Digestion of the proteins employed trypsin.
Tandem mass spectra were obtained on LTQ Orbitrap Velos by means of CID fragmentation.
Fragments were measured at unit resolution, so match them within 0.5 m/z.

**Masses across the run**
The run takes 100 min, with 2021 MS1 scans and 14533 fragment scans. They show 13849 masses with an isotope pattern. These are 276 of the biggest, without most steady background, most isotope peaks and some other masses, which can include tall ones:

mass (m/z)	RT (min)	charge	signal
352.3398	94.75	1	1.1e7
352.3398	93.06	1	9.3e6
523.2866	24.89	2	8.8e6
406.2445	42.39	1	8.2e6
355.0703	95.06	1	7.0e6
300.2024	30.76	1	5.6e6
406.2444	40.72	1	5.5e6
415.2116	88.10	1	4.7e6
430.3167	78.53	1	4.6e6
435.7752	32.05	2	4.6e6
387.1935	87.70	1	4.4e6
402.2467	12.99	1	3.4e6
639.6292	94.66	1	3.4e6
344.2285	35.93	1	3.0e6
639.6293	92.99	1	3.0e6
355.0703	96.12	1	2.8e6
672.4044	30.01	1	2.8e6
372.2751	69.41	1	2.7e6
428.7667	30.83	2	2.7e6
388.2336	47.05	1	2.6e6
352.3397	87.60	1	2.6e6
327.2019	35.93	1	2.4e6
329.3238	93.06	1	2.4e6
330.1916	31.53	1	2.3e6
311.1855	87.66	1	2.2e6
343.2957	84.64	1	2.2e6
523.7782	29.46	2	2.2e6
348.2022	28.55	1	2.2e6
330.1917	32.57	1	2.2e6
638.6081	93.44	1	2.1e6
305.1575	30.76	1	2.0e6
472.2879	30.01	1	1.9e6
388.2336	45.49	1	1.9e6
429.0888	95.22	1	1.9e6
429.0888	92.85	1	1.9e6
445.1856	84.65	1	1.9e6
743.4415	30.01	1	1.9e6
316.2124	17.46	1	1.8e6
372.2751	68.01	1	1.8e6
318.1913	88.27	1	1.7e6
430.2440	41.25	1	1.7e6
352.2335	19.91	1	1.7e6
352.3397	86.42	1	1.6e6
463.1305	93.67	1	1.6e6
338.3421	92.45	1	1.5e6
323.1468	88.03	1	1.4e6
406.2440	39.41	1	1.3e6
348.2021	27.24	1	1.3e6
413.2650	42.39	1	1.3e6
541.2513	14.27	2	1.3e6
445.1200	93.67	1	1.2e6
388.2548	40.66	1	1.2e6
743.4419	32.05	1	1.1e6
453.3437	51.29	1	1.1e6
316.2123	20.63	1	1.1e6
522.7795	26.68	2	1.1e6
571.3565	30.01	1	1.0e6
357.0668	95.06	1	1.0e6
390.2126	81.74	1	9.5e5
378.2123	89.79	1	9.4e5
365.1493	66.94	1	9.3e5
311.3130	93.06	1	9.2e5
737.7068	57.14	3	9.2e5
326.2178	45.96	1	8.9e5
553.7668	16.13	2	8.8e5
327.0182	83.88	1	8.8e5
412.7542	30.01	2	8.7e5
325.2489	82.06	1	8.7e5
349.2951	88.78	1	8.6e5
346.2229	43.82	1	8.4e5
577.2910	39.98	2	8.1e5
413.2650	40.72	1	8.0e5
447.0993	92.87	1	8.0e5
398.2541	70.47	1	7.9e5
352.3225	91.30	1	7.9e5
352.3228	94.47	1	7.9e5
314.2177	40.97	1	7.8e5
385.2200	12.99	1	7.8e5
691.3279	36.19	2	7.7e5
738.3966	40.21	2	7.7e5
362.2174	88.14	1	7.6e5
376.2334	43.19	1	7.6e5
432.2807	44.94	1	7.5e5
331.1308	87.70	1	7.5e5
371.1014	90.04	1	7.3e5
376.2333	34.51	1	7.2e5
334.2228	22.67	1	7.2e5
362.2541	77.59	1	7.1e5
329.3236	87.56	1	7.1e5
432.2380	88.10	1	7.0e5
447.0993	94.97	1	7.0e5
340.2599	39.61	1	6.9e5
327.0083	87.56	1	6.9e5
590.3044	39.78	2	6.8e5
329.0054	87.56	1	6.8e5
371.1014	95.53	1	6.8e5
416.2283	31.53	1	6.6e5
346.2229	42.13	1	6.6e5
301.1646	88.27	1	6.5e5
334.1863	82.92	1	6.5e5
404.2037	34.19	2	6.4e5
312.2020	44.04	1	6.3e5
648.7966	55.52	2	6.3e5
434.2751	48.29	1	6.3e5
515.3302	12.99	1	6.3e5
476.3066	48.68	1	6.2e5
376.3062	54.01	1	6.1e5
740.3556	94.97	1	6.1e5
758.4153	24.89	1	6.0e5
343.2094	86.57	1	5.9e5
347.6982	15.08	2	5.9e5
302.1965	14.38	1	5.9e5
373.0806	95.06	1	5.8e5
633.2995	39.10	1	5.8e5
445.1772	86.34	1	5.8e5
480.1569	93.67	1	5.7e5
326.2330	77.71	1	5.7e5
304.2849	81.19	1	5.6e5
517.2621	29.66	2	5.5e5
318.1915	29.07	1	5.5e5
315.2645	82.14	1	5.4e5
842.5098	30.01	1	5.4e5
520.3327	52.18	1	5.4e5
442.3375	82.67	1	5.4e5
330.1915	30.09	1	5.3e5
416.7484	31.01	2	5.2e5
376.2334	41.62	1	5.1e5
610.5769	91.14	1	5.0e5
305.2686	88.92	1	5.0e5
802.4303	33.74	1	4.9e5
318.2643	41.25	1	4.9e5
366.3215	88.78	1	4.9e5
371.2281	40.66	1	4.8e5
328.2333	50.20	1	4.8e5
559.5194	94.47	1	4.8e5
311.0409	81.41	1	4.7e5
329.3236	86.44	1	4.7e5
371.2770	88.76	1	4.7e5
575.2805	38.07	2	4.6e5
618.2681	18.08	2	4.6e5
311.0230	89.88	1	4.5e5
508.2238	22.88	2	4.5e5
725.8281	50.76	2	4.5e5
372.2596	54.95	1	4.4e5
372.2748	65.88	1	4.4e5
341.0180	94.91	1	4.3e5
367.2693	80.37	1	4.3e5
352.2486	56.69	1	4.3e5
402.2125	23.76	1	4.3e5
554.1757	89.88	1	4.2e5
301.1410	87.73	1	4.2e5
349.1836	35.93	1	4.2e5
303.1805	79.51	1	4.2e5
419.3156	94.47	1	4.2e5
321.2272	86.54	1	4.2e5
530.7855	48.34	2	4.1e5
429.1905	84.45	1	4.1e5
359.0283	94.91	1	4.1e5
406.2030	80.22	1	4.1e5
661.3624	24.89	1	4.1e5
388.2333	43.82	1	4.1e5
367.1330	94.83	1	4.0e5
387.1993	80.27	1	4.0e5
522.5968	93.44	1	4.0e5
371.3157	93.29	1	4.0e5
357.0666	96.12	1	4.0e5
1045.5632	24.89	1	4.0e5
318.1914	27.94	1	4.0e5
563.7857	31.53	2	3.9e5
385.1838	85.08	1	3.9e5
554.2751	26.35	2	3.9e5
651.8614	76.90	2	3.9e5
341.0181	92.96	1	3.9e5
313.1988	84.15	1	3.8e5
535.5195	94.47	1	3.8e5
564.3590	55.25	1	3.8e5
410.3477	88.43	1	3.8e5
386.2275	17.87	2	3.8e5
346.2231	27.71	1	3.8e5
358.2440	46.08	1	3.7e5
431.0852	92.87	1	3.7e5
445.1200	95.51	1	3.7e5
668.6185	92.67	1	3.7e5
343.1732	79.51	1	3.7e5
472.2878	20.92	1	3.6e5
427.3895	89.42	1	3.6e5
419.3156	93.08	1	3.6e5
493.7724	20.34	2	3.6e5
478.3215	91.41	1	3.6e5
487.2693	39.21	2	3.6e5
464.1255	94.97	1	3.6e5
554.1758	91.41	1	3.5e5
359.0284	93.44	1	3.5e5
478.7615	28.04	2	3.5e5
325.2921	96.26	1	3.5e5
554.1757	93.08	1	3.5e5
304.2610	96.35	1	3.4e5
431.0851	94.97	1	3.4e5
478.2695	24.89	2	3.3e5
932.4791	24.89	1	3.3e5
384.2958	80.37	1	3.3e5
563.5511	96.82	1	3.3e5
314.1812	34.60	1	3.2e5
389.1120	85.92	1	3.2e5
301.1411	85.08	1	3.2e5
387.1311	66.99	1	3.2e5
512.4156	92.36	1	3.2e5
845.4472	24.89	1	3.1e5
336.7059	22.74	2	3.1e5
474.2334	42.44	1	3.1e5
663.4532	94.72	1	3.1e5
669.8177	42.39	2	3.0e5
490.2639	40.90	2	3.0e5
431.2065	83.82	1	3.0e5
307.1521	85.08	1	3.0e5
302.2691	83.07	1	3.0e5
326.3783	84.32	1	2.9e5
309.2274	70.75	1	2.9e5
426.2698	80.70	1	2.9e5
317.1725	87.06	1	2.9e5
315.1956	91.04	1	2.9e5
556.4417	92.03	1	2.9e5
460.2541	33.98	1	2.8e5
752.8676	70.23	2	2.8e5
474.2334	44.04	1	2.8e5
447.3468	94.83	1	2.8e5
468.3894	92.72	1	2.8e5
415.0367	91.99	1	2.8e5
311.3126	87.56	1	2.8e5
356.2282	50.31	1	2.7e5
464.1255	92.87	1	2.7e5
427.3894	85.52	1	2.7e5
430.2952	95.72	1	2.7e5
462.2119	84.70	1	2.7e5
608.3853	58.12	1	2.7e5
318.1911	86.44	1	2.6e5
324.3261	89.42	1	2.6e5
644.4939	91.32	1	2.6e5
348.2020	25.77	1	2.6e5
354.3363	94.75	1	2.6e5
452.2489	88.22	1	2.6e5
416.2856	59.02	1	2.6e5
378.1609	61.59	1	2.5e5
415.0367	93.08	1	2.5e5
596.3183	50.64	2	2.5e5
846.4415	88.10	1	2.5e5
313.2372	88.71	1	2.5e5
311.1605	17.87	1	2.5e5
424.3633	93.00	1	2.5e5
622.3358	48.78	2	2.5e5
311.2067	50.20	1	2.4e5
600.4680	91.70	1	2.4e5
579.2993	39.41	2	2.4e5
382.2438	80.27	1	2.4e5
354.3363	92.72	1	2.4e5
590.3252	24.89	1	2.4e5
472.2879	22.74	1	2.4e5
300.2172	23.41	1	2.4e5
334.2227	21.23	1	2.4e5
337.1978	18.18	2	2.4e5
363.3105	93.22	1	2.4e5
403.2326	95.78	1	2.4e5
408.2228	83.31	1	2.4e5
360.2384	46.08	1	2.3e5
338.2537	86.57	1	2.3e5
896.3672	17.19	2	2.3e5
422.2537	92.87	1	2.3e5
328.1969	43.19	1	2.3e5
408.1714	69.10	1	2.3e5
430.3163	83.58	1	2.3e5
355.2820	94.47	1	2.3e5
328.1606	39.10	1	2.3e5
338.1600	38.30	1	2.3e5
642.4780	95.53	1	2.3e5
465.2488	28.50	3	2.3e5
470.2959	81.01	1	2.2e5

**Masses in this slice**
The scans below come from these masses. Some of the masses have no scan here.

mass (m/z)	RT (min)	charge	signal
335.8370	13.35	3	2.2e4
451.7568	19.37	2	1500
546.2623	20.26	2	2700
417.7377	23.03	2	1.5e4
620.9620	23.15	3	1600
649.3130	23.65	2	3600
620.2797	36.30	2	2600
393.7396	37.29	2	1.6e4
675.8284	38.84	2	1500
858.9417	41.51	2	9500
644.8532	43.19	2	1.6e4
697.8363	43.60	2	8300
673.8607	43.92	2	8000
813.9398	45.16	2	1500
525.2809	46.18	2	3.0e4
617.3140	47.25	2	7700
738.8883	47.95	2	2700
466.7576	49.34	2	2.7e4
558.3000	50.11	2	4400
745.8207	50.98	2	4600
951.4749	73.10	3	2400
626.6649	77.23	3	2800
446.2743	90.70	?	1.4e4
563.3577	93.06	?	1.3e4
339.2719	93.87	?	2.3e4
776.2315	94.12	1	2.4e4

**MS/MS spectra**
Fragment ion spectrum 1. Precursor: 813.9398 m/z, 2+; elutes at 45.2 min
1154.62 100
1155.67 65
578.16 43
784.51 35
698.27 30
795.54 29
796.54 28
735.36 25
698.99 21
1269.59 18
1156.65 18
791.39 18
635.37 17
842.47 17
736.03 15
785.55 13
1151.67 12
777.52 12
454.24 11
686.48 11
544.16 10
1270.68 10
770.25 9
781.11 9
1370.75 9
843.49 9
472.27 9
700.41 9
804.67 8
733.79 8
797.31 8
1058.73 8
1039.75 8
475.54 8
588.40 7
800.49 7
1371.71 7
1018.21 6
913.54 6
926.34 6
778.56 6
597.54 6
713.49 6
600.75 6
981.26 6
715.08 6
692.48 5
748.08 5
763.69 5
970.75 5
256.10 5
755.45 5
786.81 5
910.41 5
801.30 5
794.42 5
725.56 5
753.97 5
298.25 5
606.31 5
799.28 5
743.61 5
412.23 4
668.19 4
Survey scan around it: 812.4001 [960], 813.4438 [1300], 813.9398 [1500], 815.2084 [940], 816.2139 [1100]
Peak identities:
b3	256.10
b5-H2O	454.24
b5	472.27
y12^2	578.16
y6	588.40
y13^2	635.37
b8	713.49
y15^2	735.36
y8	784.51
y8 iso1	785.55
p-H2O^2	804.67
b9	842.47
b9 iso1	843.49
y9	913.54
y11-H2O	1039.75
b12	1151.67
y12	1154.62
y12 iso1	1155.67
y13	1269.59
y13 iso1	1270.68
y14	1370.75
y14 iso1	1371.71
Match: GVVTDPSGEPVIGATVK selected as M+1 (prob. 90%)

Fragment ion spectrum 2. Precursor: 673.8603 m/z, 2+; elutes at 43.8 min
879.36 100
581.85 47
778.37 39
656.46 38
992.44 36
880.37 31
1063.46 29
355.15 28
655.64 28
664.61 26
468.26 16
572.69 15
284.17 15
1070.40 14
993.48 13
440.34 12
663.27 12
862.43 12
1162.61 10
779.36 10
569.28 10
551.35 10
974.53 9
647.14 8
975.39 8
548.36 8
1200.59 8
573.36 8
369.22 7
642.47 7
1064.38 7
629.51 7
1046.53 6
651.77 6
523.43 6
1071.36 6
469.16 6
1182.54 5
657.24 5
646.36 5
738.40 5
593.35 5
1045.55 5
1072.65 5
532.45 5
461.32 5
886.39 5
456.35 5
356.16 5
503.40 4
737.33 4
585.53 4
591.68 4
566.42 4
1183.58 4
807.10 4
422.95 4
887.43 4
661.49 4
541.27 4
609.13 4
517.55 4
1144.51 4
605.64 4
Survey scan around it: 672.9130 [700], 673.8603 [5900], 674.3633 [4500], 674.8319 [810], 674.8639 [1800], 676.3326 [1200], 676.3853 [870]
Peak identities:
b3	284.17
b4	355.15
b4 iso1	356.16
y8^2 or a5	440.34
y4	461.32
b5	468.26
b5 iso1	469.16
y5	548.36
b6-H2O	551.35
b6	569.28
y11^2	581.85
y6	663.27
p-H2O^2	664.61
y7	778.37
y7 iso1	779.36
y8	879.36
y8 iso1	880.37
b9	886.39
y9-H2O	974.53
y9	992.44
y9 iso1	993.48
y10-H2O	1045.55
y10-NH3	1046.53
y10	1063.46
y10 iso1	1064.38
b11-NH3	1070.40
b11-NH3 iso1	1071.36
y11-H2O	1144.51
y11	1162.61
b12-H2O	1182.54
b12	1200.59
Match: AIVALTDDSNSIK (prob. 99%)

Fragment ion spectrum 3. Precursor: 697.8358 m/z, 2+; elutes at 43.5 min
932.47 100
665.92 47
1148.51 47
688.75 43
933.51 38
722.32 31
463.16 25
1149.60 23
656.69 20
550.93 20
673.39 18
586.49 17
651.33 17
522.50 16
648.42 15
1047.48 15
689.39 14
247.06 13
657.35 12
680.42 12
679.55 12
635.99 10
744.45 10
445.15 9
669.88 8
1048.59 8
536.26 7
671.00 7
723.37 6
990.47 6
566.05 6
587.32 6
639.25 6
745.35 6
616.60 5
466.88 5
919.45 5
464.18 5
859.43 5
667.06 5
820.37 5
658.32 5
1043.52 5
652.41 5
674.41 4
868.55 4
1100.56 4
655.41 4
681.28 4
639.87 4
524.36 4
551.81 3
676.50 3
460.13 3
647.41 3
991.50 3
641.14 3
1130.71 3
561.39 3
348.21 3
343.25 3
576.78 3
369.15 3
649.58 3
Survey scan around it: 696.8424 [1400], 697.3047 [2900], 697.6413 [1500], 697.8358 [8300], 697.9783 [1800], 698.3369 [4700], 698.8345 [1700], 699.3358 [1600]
Peak identities:
b3	348.21
b4-H2O	445.15
b4	463.16
b4 iso1	464.18
y8^2	466.88
y9^2	524.36
y4	536.26
y5	651.33
y5 iso1	652.41
b6-H2O	655.41
b6	673.39
b6 iso1	674.41
p-H2O^2	688.75
y6	722.32
y6 iso1	723.37
b7	744.45
b7 iso1	745.35
b8	859.43
y8	932.47
y8 iso1	933.51
y9	1047.48
y9 iso1	1048.59
Match: (ac)-SMSDPIADFLTR (prob. 90%)

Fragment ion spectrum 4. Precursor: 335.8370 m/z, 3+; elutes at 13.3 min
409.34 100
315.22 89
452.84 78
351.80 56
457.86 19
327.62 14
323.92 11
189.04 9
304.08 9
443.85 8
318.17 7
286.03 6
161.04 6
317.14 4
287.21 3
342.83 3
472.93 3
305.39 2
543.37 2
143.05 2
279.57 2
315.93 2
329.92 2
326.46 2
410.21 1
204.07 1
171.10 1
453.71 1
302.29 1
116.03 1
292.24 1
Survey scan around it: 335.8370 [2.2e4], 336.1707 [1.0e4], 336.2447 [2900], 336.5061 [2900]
Peak identities:
a2	161.04
b2	189.04
y2 or b3	304.08
y5^2 or b6^2	351.80
y6^2	409.34
y7-H2O^2	443.85
y7^2	452.84
Match: TSDERLER (prob. 99%)

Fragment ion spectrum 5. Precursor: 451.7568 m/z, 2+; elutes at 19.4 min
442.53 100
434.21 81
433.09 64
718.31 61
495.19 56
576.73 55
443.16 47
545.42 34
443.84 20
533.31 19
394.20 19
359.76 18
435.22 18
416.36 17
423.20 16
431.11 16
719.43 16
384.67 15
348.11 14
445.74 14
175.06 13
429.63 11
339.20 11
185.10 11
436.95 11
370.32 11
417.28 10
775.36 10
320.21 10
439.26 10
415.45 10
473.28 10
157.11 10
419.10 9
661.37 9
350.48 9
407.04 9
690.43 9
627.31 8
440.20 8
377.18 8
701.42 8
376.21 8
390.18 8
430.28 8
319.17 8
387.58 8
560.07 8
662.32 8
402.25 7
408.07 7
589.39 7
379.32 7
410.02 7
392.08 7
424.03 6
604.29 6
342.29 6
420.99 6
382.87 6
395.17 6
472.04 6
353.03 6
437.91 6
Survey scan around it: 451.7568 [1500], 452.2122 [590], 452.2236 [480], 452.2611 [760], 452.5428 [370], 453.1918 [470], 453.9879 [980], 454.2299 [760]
Peak identities:
a2 or y1-H2O	157.11
y1	175.06
b2	185.10
y8^2	359.76
b5	370.32
y9^2	416.36
b6-H2O	439.26
p-H2O^2	442.53
y5	533.31
y6	604.29
b8	627.31
y7	661.37
y8	718.31
y8 iso1	719.43
Match: ALGGASAVTR (prob. 99%)

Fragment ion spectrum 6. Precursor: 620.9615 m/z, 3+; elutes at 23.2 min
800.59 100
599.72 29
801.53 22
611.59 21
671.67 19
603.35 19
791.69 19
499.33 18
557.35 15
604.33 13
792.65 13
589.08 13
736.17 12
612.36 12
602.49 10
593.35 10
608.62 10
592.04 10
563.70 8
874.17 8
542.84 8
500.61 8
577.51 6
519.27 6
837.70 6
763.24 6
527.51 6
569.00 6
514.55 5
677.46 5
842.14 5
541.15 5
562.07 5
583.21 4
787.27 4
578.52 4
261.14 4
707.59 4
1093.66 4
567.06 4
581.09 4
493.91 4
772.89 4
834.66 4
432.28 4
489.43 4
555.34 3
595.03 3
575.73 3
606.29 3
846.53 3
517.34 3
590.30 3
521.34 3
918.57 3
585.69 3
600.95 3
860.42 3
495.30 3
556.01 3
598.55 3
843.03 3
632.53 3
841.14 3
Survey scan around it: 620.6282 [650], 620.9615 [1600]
Peak identities:
b2	261.14
b8^2	432.28
y9^2	499.33
b4	519.27
y10^2	542.84
y13^2	671.67
y14^2	736.17
y15^2	800.59
y16^2	874.17
Match: LM(ox)EETGVSYASKGENTK selected as M+1 (prob. 99%)

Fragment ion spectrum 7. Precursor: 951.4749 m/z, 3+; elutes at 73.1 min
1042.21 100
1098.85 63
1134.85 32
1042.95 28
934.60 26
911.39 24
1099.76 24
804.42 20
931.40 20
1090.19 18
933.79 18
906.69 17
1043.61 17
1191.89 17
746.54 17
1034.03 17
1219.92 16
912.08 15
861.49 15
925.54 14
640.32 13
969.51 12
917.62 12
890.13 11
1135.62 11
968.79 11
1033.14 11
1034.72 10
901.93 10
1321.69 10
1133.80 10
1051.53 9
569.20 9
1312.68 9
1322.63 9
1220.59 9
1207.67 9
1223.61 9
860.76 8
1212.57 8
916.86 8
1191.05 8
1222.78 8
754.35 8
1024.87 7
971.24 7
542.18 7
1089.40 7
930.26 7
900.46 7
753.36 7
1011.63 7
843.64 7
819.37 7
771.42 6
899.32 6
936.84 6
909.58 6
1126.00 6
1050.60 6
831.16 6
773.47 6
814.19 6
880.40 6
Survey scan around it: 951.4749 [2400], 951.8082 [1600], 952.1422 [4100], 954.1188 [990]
Peak identities:
b6-NH3	569.20
y14^2	746.54
b8-NH3	753.36
y15^2	804.42
y7	880.40
b9-NH3	900.46
b18^2	901.93
y17^2	911.39
b9	917.62
y18^2	968.79
y19^2	1042.21
y9	1050.60
y20^2	1098.85
y22^2	1191.05
y23^2	1219.92
y11	1222.78
y25^2	1312.68
y12	1321.69
y12 iso1	1322.63
Match: LDDAGNALFNTNN(deam)GIVTAGLQIEHPEK (prob. 85%); LDDAGNALFNTN(deam)NGIVTAGLQIEHPEK (prob. 5%)

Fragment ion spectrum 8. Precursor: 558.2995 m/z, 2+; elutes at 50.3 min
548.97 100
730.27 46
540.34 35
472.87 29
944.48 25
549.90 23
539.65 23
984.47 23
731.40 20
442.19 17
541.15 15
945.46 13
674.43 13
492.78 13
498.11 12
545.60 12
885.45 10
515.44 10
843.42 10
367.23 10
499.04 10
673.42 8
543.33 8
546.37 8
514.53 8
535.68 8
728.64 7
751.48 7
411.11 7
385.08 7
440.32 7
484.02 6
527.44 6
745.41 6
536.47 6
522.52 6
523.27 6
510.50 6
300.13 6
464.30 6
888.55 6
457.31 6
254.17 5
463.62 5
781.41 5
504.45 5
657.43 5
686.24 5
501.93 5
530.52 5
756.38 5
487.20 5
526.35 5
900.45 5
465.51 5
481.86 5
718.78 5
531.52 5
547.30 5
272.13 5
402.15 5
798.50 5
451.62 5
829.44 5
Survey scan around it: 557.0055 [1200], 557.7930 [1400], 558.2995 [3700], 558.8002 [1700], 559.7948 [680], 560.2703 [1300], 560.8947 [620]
Peak identities:
a3	272.13
b3	300.13
b5	442.19
p-H2O^2	548.97
b8	657.43
y7	674.43
y8	745.41
b9	756.38
y9-H2O	798.50
b10	885.45
y10	945.46
b11	984.47
Match: AVEAAGGTVEVI (prob. 99%)

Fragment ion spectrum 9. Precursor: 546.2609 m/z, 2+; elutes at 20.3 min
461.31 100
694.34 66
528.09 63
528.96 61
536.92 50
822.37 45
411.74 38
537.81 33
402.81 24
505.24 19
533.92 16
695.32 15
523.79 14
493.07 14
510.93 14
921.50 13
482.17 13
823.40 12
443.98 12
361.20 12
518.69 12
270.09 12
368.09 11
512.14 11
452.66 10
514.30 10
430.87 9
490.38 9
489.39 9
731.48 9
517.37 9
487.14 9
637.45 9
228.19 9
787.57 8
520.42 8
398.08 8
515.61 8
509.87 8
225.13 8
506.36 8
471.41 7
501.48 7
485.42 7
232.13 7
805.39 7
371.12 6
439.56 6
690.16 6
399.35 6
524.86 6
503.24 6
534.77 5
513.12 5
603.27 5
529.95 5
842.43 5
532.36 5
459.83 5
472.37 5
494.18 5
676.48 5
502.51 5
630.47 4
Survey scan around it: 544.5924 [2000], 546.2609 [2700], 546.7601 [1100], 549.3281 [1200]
Peak identities:
y2	232.13
b3	270.09
y3	361.20
y7^2	411.74
y8^2	461.31
y4	490.38
p-H2O^2	536.92
y6	694.34
y6 iso1	695.32
b7	731.48
y7-NH3	805.39
y7	822.37
y7 iso1	823.40
b8-H2O	842.43
y8	921.50
Match: GLVQGM(ox)EEGR (prob. 99%)

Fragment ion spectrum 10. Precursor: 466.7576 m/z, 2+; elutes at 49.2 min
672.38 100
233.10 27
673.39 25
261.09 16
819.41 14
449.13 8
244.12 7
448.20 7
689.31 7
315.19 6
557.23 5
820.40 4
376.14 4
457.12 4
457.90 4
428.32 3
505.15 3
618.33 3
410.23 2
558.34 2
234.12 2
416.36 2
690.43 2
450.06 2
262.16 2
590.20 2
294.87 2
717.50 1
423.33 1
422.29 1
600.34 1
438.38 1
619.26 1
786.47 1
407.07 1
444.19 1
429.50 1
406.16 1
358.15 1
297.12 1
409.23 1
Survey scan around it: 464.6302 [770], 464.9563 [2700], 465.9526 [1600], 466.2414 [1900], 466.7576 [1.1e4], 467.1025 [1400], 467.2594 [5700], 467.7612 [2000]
Peak identities:
a2	233.10
b2-NH3	244.12
b2	261.09
y3	315.19
b3	376.14
y4	428.32
y4 iso1	429.50
b4	505.15
y5	557.23
y5 iso1	558.34
b5	618.33
b5 iso1	619.26
y6	672.38
y6 iso1	673.39
y7	819.41
y7 iso1	820.40
Match: LFDEIPAK (prob. 99%)

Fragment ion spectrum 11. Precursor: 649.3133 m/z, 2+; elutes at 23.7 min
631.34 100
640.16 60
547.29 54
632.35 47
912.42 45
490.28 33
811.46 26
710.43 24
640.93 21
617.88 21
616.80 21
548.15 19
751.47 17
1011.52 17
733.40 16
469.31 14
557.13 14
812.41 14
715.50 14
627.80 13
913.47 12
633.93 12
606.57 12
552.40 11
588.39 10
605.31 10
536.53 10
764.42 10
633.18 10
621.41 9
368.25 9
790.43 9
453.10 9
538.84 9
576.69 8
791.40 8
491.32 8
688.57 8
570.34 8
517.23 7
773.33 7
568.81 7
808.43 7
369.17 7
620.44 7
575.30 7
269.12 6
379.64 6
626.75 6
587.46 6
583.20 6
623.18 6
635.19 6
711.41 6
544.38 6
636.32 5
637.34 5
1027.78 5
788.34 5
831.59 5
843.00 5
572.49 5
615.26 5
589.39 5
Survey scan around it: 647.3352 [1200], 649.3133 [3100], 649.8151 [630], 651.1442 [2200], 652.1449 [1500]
Peak identities:
b3-H2O	269.12
b4-H2O	368.25
b5-H2O	469.31
y4	490.28
y4 iso1	491.32
y5	547.29
y5 iso1	548.15
b6-H2O	570.34
b6	588.39
b6 iso1	589.39
p-H2O^2	640.16
y6	710.43
y6 iso1	711.41
b7-H2O	733.40
b7	751.47
b8-H2O	790.43
b8	808.43
y7	811.46
y7 iso1	812.41
y8	912.42
y8 iso1	913.47
y9	1011.52
Match: GQTVTTYGPAM(ox)R (prob. 99%)

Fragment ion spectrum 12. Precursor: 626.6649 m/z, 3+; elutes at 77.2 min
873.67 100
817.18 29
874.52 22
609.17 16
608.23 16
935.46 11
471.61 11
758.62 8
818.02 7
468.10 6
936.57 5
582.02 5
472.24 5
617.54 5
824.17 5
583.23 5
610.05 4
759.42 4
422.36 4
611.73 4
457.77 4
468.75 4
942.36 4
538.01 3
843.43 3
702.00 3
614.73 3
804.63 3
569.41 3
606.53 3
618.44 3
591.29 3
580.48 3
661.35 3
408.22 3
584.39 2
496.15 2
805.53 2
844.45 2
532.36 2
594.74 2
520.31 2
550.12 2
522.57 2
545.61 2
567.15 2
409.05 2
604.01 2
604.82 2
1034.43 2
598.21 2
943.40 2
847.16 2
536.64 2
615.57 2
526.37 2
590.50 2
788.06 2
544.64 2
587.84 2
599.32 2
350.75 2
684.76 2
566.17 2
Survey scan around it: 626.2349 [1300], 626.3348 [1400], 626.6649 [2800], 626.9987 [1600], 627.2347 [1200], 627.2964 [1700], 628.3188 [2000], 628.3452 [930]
Peak identities:
b8^2	471.61
b14^2	817.18
b7	843.43
b7 iso1	844.45
b15^2	873.67
y8	935.46
y8 iso1	936.57
b8	942.36
b8 iso1	943.40
y9	1034.43
Match: DDPRYPVVPVHLDEII selected as M+1 (prob. 99%)

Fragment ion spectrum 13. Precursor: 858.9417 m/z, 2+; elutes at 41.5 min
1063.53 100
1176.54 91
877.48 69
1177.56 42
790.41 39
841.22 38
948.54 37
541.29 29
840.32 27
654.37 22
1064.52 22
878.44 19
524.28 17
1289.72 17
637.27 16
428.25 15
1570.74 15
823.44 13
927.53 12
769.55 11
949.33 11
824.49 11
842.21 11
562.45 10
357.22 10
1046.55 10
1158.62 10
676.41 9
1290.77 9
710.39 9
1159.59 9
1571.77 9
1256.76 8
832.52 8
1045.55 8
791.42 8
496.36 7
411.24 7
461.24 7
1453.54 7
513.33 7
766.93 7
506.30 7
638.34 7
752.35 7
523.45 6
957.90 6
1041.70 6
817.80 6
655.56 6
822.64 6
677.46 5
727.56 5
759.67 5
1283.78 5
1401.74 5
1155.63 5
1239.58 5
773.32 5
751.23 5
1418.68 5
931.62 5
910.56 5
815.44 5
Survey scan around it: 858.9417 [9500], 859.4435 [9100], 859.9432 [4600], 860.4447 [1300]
Peak identities:
b4-NH3	411.24
b4	428.25
y5	461.24
a5	513.33
b5-NH3	524.28
b5	541.29
y6	562.45
b6-NH3	637.27
b6-NH3 iso1	638.34
b6	654.37
b6 iso1	655.56
y7	676.41
b7-NH3	752.35
y15^2	766.93
b7	769.55
y8-NH3	773.32
y8	790.41
y8 iso1	791.42
b8-NH3	823.44
y9	877.48
y9 iso1	878.44
b9-NH3	910.56
b9	927.53
y10-NH3	931.62
y10	948.54
b10	1041.70
y11-H2O	1045.55
y11-NH3	1046.55
y11	1063.53
y11 iso1	1064.52
b11	1155.63
y12-H2O	1158.62
y12	1176.54
y12 iso1	1177.56
b12-NH3	1239.58
b12	1256.76
y13	1289.72
y13 iso1	1290.77
y14-NH3	1401.74
y14	1418.68
b16	1570.74
b16 iso1	1571.77
Match: LANEIIDASNNTGSAVK (prob. 99%)

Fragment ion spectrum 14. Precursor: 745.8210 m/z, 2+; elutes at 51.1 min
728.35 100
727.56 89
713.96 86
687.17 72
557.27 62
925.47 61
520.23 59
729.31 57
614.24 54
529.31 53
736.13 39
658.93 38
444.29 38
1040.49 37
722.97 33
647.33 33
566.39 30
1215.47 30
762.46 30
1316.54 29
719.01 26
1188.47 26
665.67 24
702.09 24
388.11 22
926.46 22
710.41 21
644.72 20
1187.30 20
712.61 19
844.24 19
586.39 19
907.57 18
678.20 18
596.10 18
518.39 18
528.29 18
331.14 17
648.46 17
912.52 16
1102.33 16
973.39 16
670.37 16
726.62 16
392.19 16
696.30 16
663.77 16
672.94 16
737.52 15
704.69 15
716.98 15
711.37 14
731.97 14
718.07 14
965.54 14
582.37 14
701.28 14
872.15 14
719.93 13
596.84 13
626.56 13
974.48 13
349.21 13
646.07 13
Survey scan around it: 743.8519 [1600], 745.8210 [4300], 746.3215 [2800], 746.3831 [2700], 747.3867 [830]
Peak identities:
b4	518.39
y5	566.39
b5	647.33
b5 iso1	648.46
b10^2	658.93
y6	729.31
b6	762.46
y7	844.24
b7	925.47
b7 iso1	926.46
y8	973.39
b8	1040.49
y9	1102.33
y10	1215.47
b10	1316.54
Match: FKLEEDYDM(ox)EGV (prob. 99%)

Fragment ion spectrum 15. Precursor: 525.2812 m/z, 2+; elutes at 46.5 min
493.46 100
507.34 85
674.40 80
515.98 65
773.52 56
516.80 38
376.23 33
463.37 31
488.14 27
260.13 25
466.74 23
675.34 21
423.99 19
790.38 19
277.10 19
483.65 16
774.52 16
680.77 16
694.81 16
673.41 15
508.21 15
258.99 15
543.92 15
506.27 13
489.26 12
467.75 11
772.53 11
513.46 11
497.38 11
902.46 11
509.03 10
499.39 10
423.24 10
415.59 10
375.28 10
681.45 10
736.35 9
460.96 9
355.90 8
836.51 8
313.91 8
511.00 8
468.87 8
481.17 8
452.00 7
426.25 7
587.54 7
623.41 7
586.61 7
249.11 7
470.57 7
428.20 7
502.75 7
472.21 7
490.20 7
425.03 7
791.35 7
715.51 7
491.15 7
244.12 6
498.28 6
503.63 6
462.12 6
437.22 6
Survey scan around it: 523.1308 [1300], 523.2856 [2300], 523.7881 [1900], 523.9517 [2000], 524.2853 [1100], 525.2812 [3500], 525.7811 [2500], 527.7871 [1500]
Peak identities:
a2	249.11
b2-H2O	258.99
y2	260.13
b2	277.10
y3	375.28
b3	376.23
b4	463.37
p-H2O^2	515.98
y5	587.54
y6	674.40
y7	773.52
y7 iso1	774.52
b7	790.38
b7 iso1	791.35
y8	902.46
Match: M(ox)EVSVLDIK (prob. 99%)

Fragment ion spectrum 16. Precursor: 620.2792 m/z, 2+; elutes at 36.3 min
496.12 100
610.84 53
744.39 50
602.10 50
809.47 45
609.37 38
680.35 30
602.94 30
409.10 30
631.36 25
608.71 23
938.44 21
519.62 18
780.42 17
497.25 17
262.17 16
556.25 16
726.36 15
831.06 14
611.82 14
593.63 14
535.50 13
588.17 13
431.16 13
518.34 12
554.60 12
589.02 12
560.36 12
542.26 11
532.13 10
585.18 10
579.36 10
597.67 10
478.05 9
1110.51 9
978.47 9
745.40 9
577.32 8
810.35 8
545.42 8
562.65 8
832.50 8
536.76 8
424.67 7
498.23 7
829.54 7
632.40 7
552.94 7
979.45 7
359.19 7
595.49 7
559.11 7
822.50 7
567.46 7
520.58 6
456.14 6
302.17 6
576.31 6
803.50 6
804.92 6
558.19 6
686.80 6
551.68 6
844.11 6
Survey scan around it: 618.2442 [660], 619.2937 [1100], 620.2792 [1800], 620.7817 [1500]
Peak identities:
y2	262.17
b3	302.17
y3	409.10
b4	431.16
y4	496.12
y4 iso1	497.25
b5-H2O	542.26
b5	560.36
y5	609.37
p-H2O^2	610.84
b6	631.36
b6 iso1	632.40
y6	680.35
b7-H2O	726.36
b7	744.39
b7 iso1	745.40
y7	809.47
y7 iso1	810.35
y8	938.44
b9	978.47
b9 iso1	979.45
Match: SDVEEAISM(ox)SR (prob. 99%)

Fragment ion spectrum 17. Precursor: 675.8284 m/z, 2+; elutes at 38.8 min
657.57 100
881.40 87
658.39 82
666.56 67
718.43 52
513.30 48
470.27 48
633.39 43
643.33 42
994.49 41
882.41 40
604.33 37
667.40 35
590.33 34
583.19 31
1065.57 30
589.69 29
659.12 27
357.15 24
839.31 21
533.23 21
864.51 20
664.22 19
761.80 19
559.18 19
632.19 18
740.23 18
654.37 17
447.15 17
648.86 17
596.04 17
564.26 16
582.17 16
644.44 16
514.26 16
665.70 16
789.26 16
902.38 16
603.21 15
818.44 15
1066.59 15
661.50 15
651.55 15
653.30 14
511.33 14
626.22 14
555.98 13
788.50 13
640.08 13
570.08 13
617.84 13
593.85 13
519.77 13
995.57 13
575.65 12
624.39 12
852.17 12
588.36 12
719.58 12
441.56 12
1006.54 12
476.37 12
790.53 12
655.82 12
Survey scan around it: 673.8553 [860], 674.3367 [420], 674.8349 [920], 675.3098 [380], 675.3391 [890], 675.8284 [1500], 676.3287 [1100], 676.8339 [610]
Peak identities:
b4	357.15
b5	470.27
y4	533.23
y5	604.33
b6	633.39
p-H2O^2	666.56
y6	718.43
y6 iso1	719.58
b8	818.44
y7	881.40
y7 iso1	882.41
y8	994.49
y8 iso1	995.57
y9	1065.57
y9 iso1	1066.59
Match: GDIALYNAEQEK (prob. 99%)

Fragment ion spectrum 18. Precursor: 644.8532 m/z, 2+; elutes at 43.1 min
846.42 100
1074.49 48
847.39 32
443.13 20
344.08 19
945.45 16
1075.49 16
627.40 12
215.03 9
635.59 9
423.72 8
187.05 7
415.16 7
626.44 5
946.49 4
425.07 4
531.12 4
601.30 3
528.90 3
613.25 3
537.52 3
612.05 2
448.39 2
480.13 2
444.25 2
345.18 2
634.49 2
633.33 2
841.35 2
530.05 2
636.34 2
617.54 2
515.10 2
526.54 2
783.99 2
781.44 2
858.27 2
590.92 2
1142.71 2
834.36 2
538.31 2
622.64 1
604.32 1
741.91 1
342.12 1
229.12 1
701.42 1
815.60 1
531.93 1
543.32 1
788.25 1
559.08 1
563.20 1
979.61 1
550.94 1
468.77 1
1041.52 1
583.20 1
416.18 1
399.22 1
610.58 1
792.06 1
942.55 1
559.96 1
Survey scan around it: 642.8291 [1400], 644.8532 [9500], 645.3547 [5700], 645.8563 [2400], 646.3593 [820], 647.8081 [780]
Peak identities:
a2	187.05
b2	215.03
b3	344.08
a4	415.16
y8^2	423.72
b4-H2O	425.07
b4	443.13
b4 iso1	444.25
y4	448.39
y10-H2O^2	528.90
p-H2O^2	635.59
b8	841.35
y8	846.42
y8 iso1	847.39
y9	945.45
y9 iso1	946.49
y10	1074.49
y10 iso1	1075.49
Match: TIEVPDSVTVTK (prob. 99%)

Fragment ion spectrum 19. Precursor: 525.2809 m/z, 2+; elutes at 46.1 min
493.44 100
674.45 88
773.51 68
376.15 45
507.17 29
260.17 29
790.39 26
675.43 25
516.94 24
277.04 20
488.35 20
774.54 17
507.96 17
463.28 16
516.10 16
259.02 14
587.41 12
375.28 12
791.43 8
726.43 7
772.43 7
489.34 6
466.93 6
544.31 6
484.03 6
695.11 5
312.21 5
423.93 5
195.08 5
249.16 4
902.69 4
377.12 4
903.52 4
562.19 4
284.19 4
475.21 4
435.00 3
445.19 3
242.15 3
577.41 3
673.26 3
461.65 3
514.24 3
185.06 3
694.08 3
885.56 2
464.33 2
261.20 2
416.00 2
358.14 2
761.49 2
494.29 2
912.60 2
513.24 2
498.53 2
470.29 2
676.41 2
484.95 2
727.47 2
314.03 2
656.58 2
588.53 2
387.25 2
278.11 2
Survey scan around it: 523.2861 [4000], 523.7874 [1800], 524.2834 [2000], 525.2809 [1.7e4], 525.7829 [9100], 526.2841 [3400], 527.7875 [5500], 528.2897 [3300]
Same precursor as scan 15 and at about the same time. Shared peaks include that scan's b3, b4, b7, y2, y3, y5, y6 and y7.
Peak identities:
a2	249.16
b2-H2O	259.02
y2	260.17
b2	277.04
y3	375.28
b3	376.15
b3 iso1	377.12
b4-H2O	445.19
b4	463.28
b4 iso1	464.33
y4-H2O	470.29
y4	488.35
y4 iso1	489.34
p-H2O^2	516.10
b5-H2O	544.31
b5	562.19
y5	587.41
y5 iso1	588.53
y6	674.45
b7-H2O	772.43
y7	773.51
y7 iso1	774.54
b7	790.39
b7 iso1	791.43
b8	903.52
Match: M(ox)EVSVLDIK (prob. 99%)

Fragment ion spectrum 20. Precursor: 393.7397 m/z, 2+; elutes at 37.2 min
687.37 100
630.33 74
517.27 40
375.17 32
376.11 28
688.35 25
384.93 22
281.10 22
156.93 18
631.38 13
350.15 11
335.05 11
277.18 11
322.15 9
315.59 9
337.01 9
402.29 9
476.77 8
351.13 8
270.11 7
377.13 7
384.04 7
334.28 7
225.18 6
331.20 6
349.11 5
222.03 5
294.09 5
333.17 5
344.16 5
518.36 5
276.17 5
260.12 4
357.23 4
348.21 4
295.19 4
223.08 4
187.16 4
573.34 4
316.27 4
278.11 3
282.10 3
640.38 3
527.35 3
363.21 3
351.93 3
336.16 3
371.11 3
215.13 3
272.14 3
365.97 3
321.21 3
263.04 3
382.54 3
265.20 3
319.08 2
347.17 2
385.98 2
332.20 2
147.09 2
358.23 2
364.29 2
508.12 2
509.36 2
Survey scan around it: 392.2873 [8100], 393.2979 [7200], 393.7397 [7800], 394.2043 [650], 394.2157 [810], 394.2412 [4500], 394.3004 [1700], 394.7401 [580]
Peak identities:
y1	147.09
b2	156.93
y2	260.12
b3	270.11
y6^2	315.59
y3	331.20
p-H2O^2	384.93
y4	402.29
y5	517.27
y5 iso1	518.36
y6	630.33
y6 iso1	631.38
b7	640.38
y7	687.37
y7 iso1	688.35
Match: VGLDAALK (prob. 99%)

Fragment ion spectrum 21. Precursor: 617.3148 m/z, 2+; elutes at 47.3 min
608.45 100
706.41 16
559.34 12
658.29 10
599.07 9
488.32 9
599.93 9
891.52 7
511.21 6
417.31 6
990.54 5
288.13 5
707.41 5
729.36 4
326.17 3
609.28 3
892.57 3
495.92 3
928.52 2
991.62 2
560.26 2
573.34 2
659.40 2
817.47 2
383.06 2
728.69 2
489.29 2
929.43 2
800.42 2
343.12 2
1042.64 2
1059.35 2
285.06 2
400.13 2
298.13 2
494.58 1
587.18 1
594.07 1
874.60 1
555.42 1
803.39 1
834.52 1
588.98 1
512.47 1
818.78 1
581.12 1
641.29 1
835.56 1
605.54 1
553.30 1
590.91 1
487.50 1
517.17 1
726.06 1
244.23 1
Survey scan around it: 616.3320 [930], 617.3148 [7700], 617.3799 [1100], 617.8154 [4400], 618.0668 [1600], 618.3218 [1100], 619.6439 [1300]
Peak identities:
y2	288.13
b3-NH3	326.17
y3	417.31
y4	488.32
y4 iso1	489.29
y9^2	495.92
b5-NH3	511.21
y5	559.34
y5 iso1	560.26
p-H2O^2	608.45
b6-NH3	658.29
b6-NH3 iso1	659.40
y6	706.41
y6 iso1	707.41
b7-NH3	729.36
y8	891.52
y8 iso1	892.57
b9-H2O	928.52
y9	990.54
y9 iso1	991.62
Match: QDVGQFAAEIR (prob. 99%)

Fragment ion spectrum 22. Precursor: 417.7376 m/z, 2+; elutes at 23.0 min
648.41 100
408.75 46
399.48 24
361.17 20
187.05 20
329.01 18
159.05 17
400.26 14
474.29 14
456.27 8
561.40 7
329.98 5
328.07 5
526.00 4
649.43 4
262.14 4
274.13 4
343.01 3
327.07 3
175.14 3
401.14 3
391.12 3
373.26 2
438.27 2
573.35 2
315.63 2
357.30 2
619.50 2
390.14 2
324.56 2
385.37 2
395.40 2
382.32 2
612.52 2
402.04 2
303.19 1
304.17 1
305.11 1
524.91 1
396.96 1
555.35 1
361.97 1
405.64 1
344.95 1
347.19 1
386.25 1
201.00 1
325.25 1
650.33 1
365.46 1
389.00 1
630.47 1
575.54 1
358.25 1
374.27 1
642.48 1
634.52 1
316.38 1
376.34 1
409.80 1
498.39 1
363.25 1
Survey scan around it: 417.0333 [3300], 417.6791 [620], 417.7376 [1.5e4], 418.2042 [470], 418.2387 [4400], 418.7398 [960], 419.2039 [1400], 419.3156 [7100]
Peak identities:
b3	262.14
y2	274.13
y3	361.17
y3 iso1	361.97
p-H2O^2	408.75
b5-H2O	456.27
b5	474.29
b6	561.40
y5	573.35
Match: SSSLVSVR (prob. 45%); SSSVISVR (prob. 10%); VSSSSLVR (prob. 5%); anything else (prob. 40%)

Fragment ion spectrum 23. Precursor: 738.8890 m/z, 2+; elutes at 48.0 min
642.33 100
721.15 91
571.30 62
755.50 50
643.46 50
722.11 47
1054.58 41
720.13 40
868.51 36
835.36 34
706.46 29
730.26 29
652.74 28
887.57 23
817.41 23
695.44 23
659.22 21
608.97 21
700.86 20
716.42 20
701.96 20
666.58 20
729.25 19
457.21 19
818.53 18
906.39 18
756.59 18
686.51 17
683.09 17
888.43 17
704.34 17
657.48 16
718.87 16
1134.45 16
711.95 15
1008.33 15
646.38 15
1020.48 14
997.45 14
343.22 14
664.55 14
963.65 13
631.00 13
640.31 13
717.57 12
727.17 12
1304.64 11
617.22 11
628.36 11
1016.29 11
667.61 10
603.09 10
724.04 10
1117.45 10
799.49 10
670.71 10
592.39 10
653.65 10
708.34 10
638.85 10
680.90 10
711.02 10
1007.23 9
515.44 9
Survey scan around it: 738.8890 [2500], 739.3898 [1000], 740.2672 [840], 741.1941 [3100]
Peak identities:
y3	343.22
y4	457.21
y5	571.30
y6	642.33
y6 iso1	643.46
b7-H2O	704.34
y7	755.50
y7 iso1	756.59
b8-H2O	817.41
b8	835.36
y8	868.51
b9	906.39
y9	997.45
b10	1020.48
y10	1054.58
b11-NH3	1117.45
b11	1134.45
y12	1304.64
Match: ATSYGELLANNPVK (prob. 99%)

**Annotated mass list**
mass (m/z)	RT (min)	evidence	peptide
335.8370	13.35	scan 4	TSDERLER
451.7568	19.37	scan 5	ALGGASAVTR
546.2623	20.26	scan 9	GLVQGM(ox)EEGR
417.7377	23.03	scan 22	SSSLVSVR (only a guess)
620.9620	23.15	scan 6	LM(ox)EETGVSYASKGENTK selected as M+1
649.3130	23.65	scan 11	GQTVTTYGPAM(ox)R
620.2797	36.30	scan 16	SDVEEAISM(ox)SR
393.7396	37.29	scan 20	VGLDAALK
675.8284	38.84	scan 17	GDIALYNAEQEK
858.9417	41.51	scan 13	LANEIIDASNNTGSAVK
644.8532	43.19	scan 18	TIEVPDSVTVTK
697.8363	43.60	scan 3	(ac)-SMSDPIADFLTR
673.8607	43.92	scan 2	AIVALTDDSNSIK
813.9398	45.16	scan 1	GVVTDPSGEPVIGATVK selected as M+1
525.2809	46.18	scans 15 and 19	M(ox)EVSVLDIK
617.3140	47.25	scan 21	QDVGQFAAEIR
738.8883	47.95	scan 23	ATSYGELLANNPVK
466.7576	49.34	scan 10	LFDEIPAK
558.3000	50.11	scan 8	AVEAAGGTVEVI
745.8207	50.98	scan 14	FKLEEDYDM(ox)EGV
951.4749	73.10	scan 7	LDDAGNALFNTNN(deam)GIVTAGLQIEHPEK (site uncertain)
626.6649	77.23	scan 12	DDPRYPVVPVHLDEII selected as M+1
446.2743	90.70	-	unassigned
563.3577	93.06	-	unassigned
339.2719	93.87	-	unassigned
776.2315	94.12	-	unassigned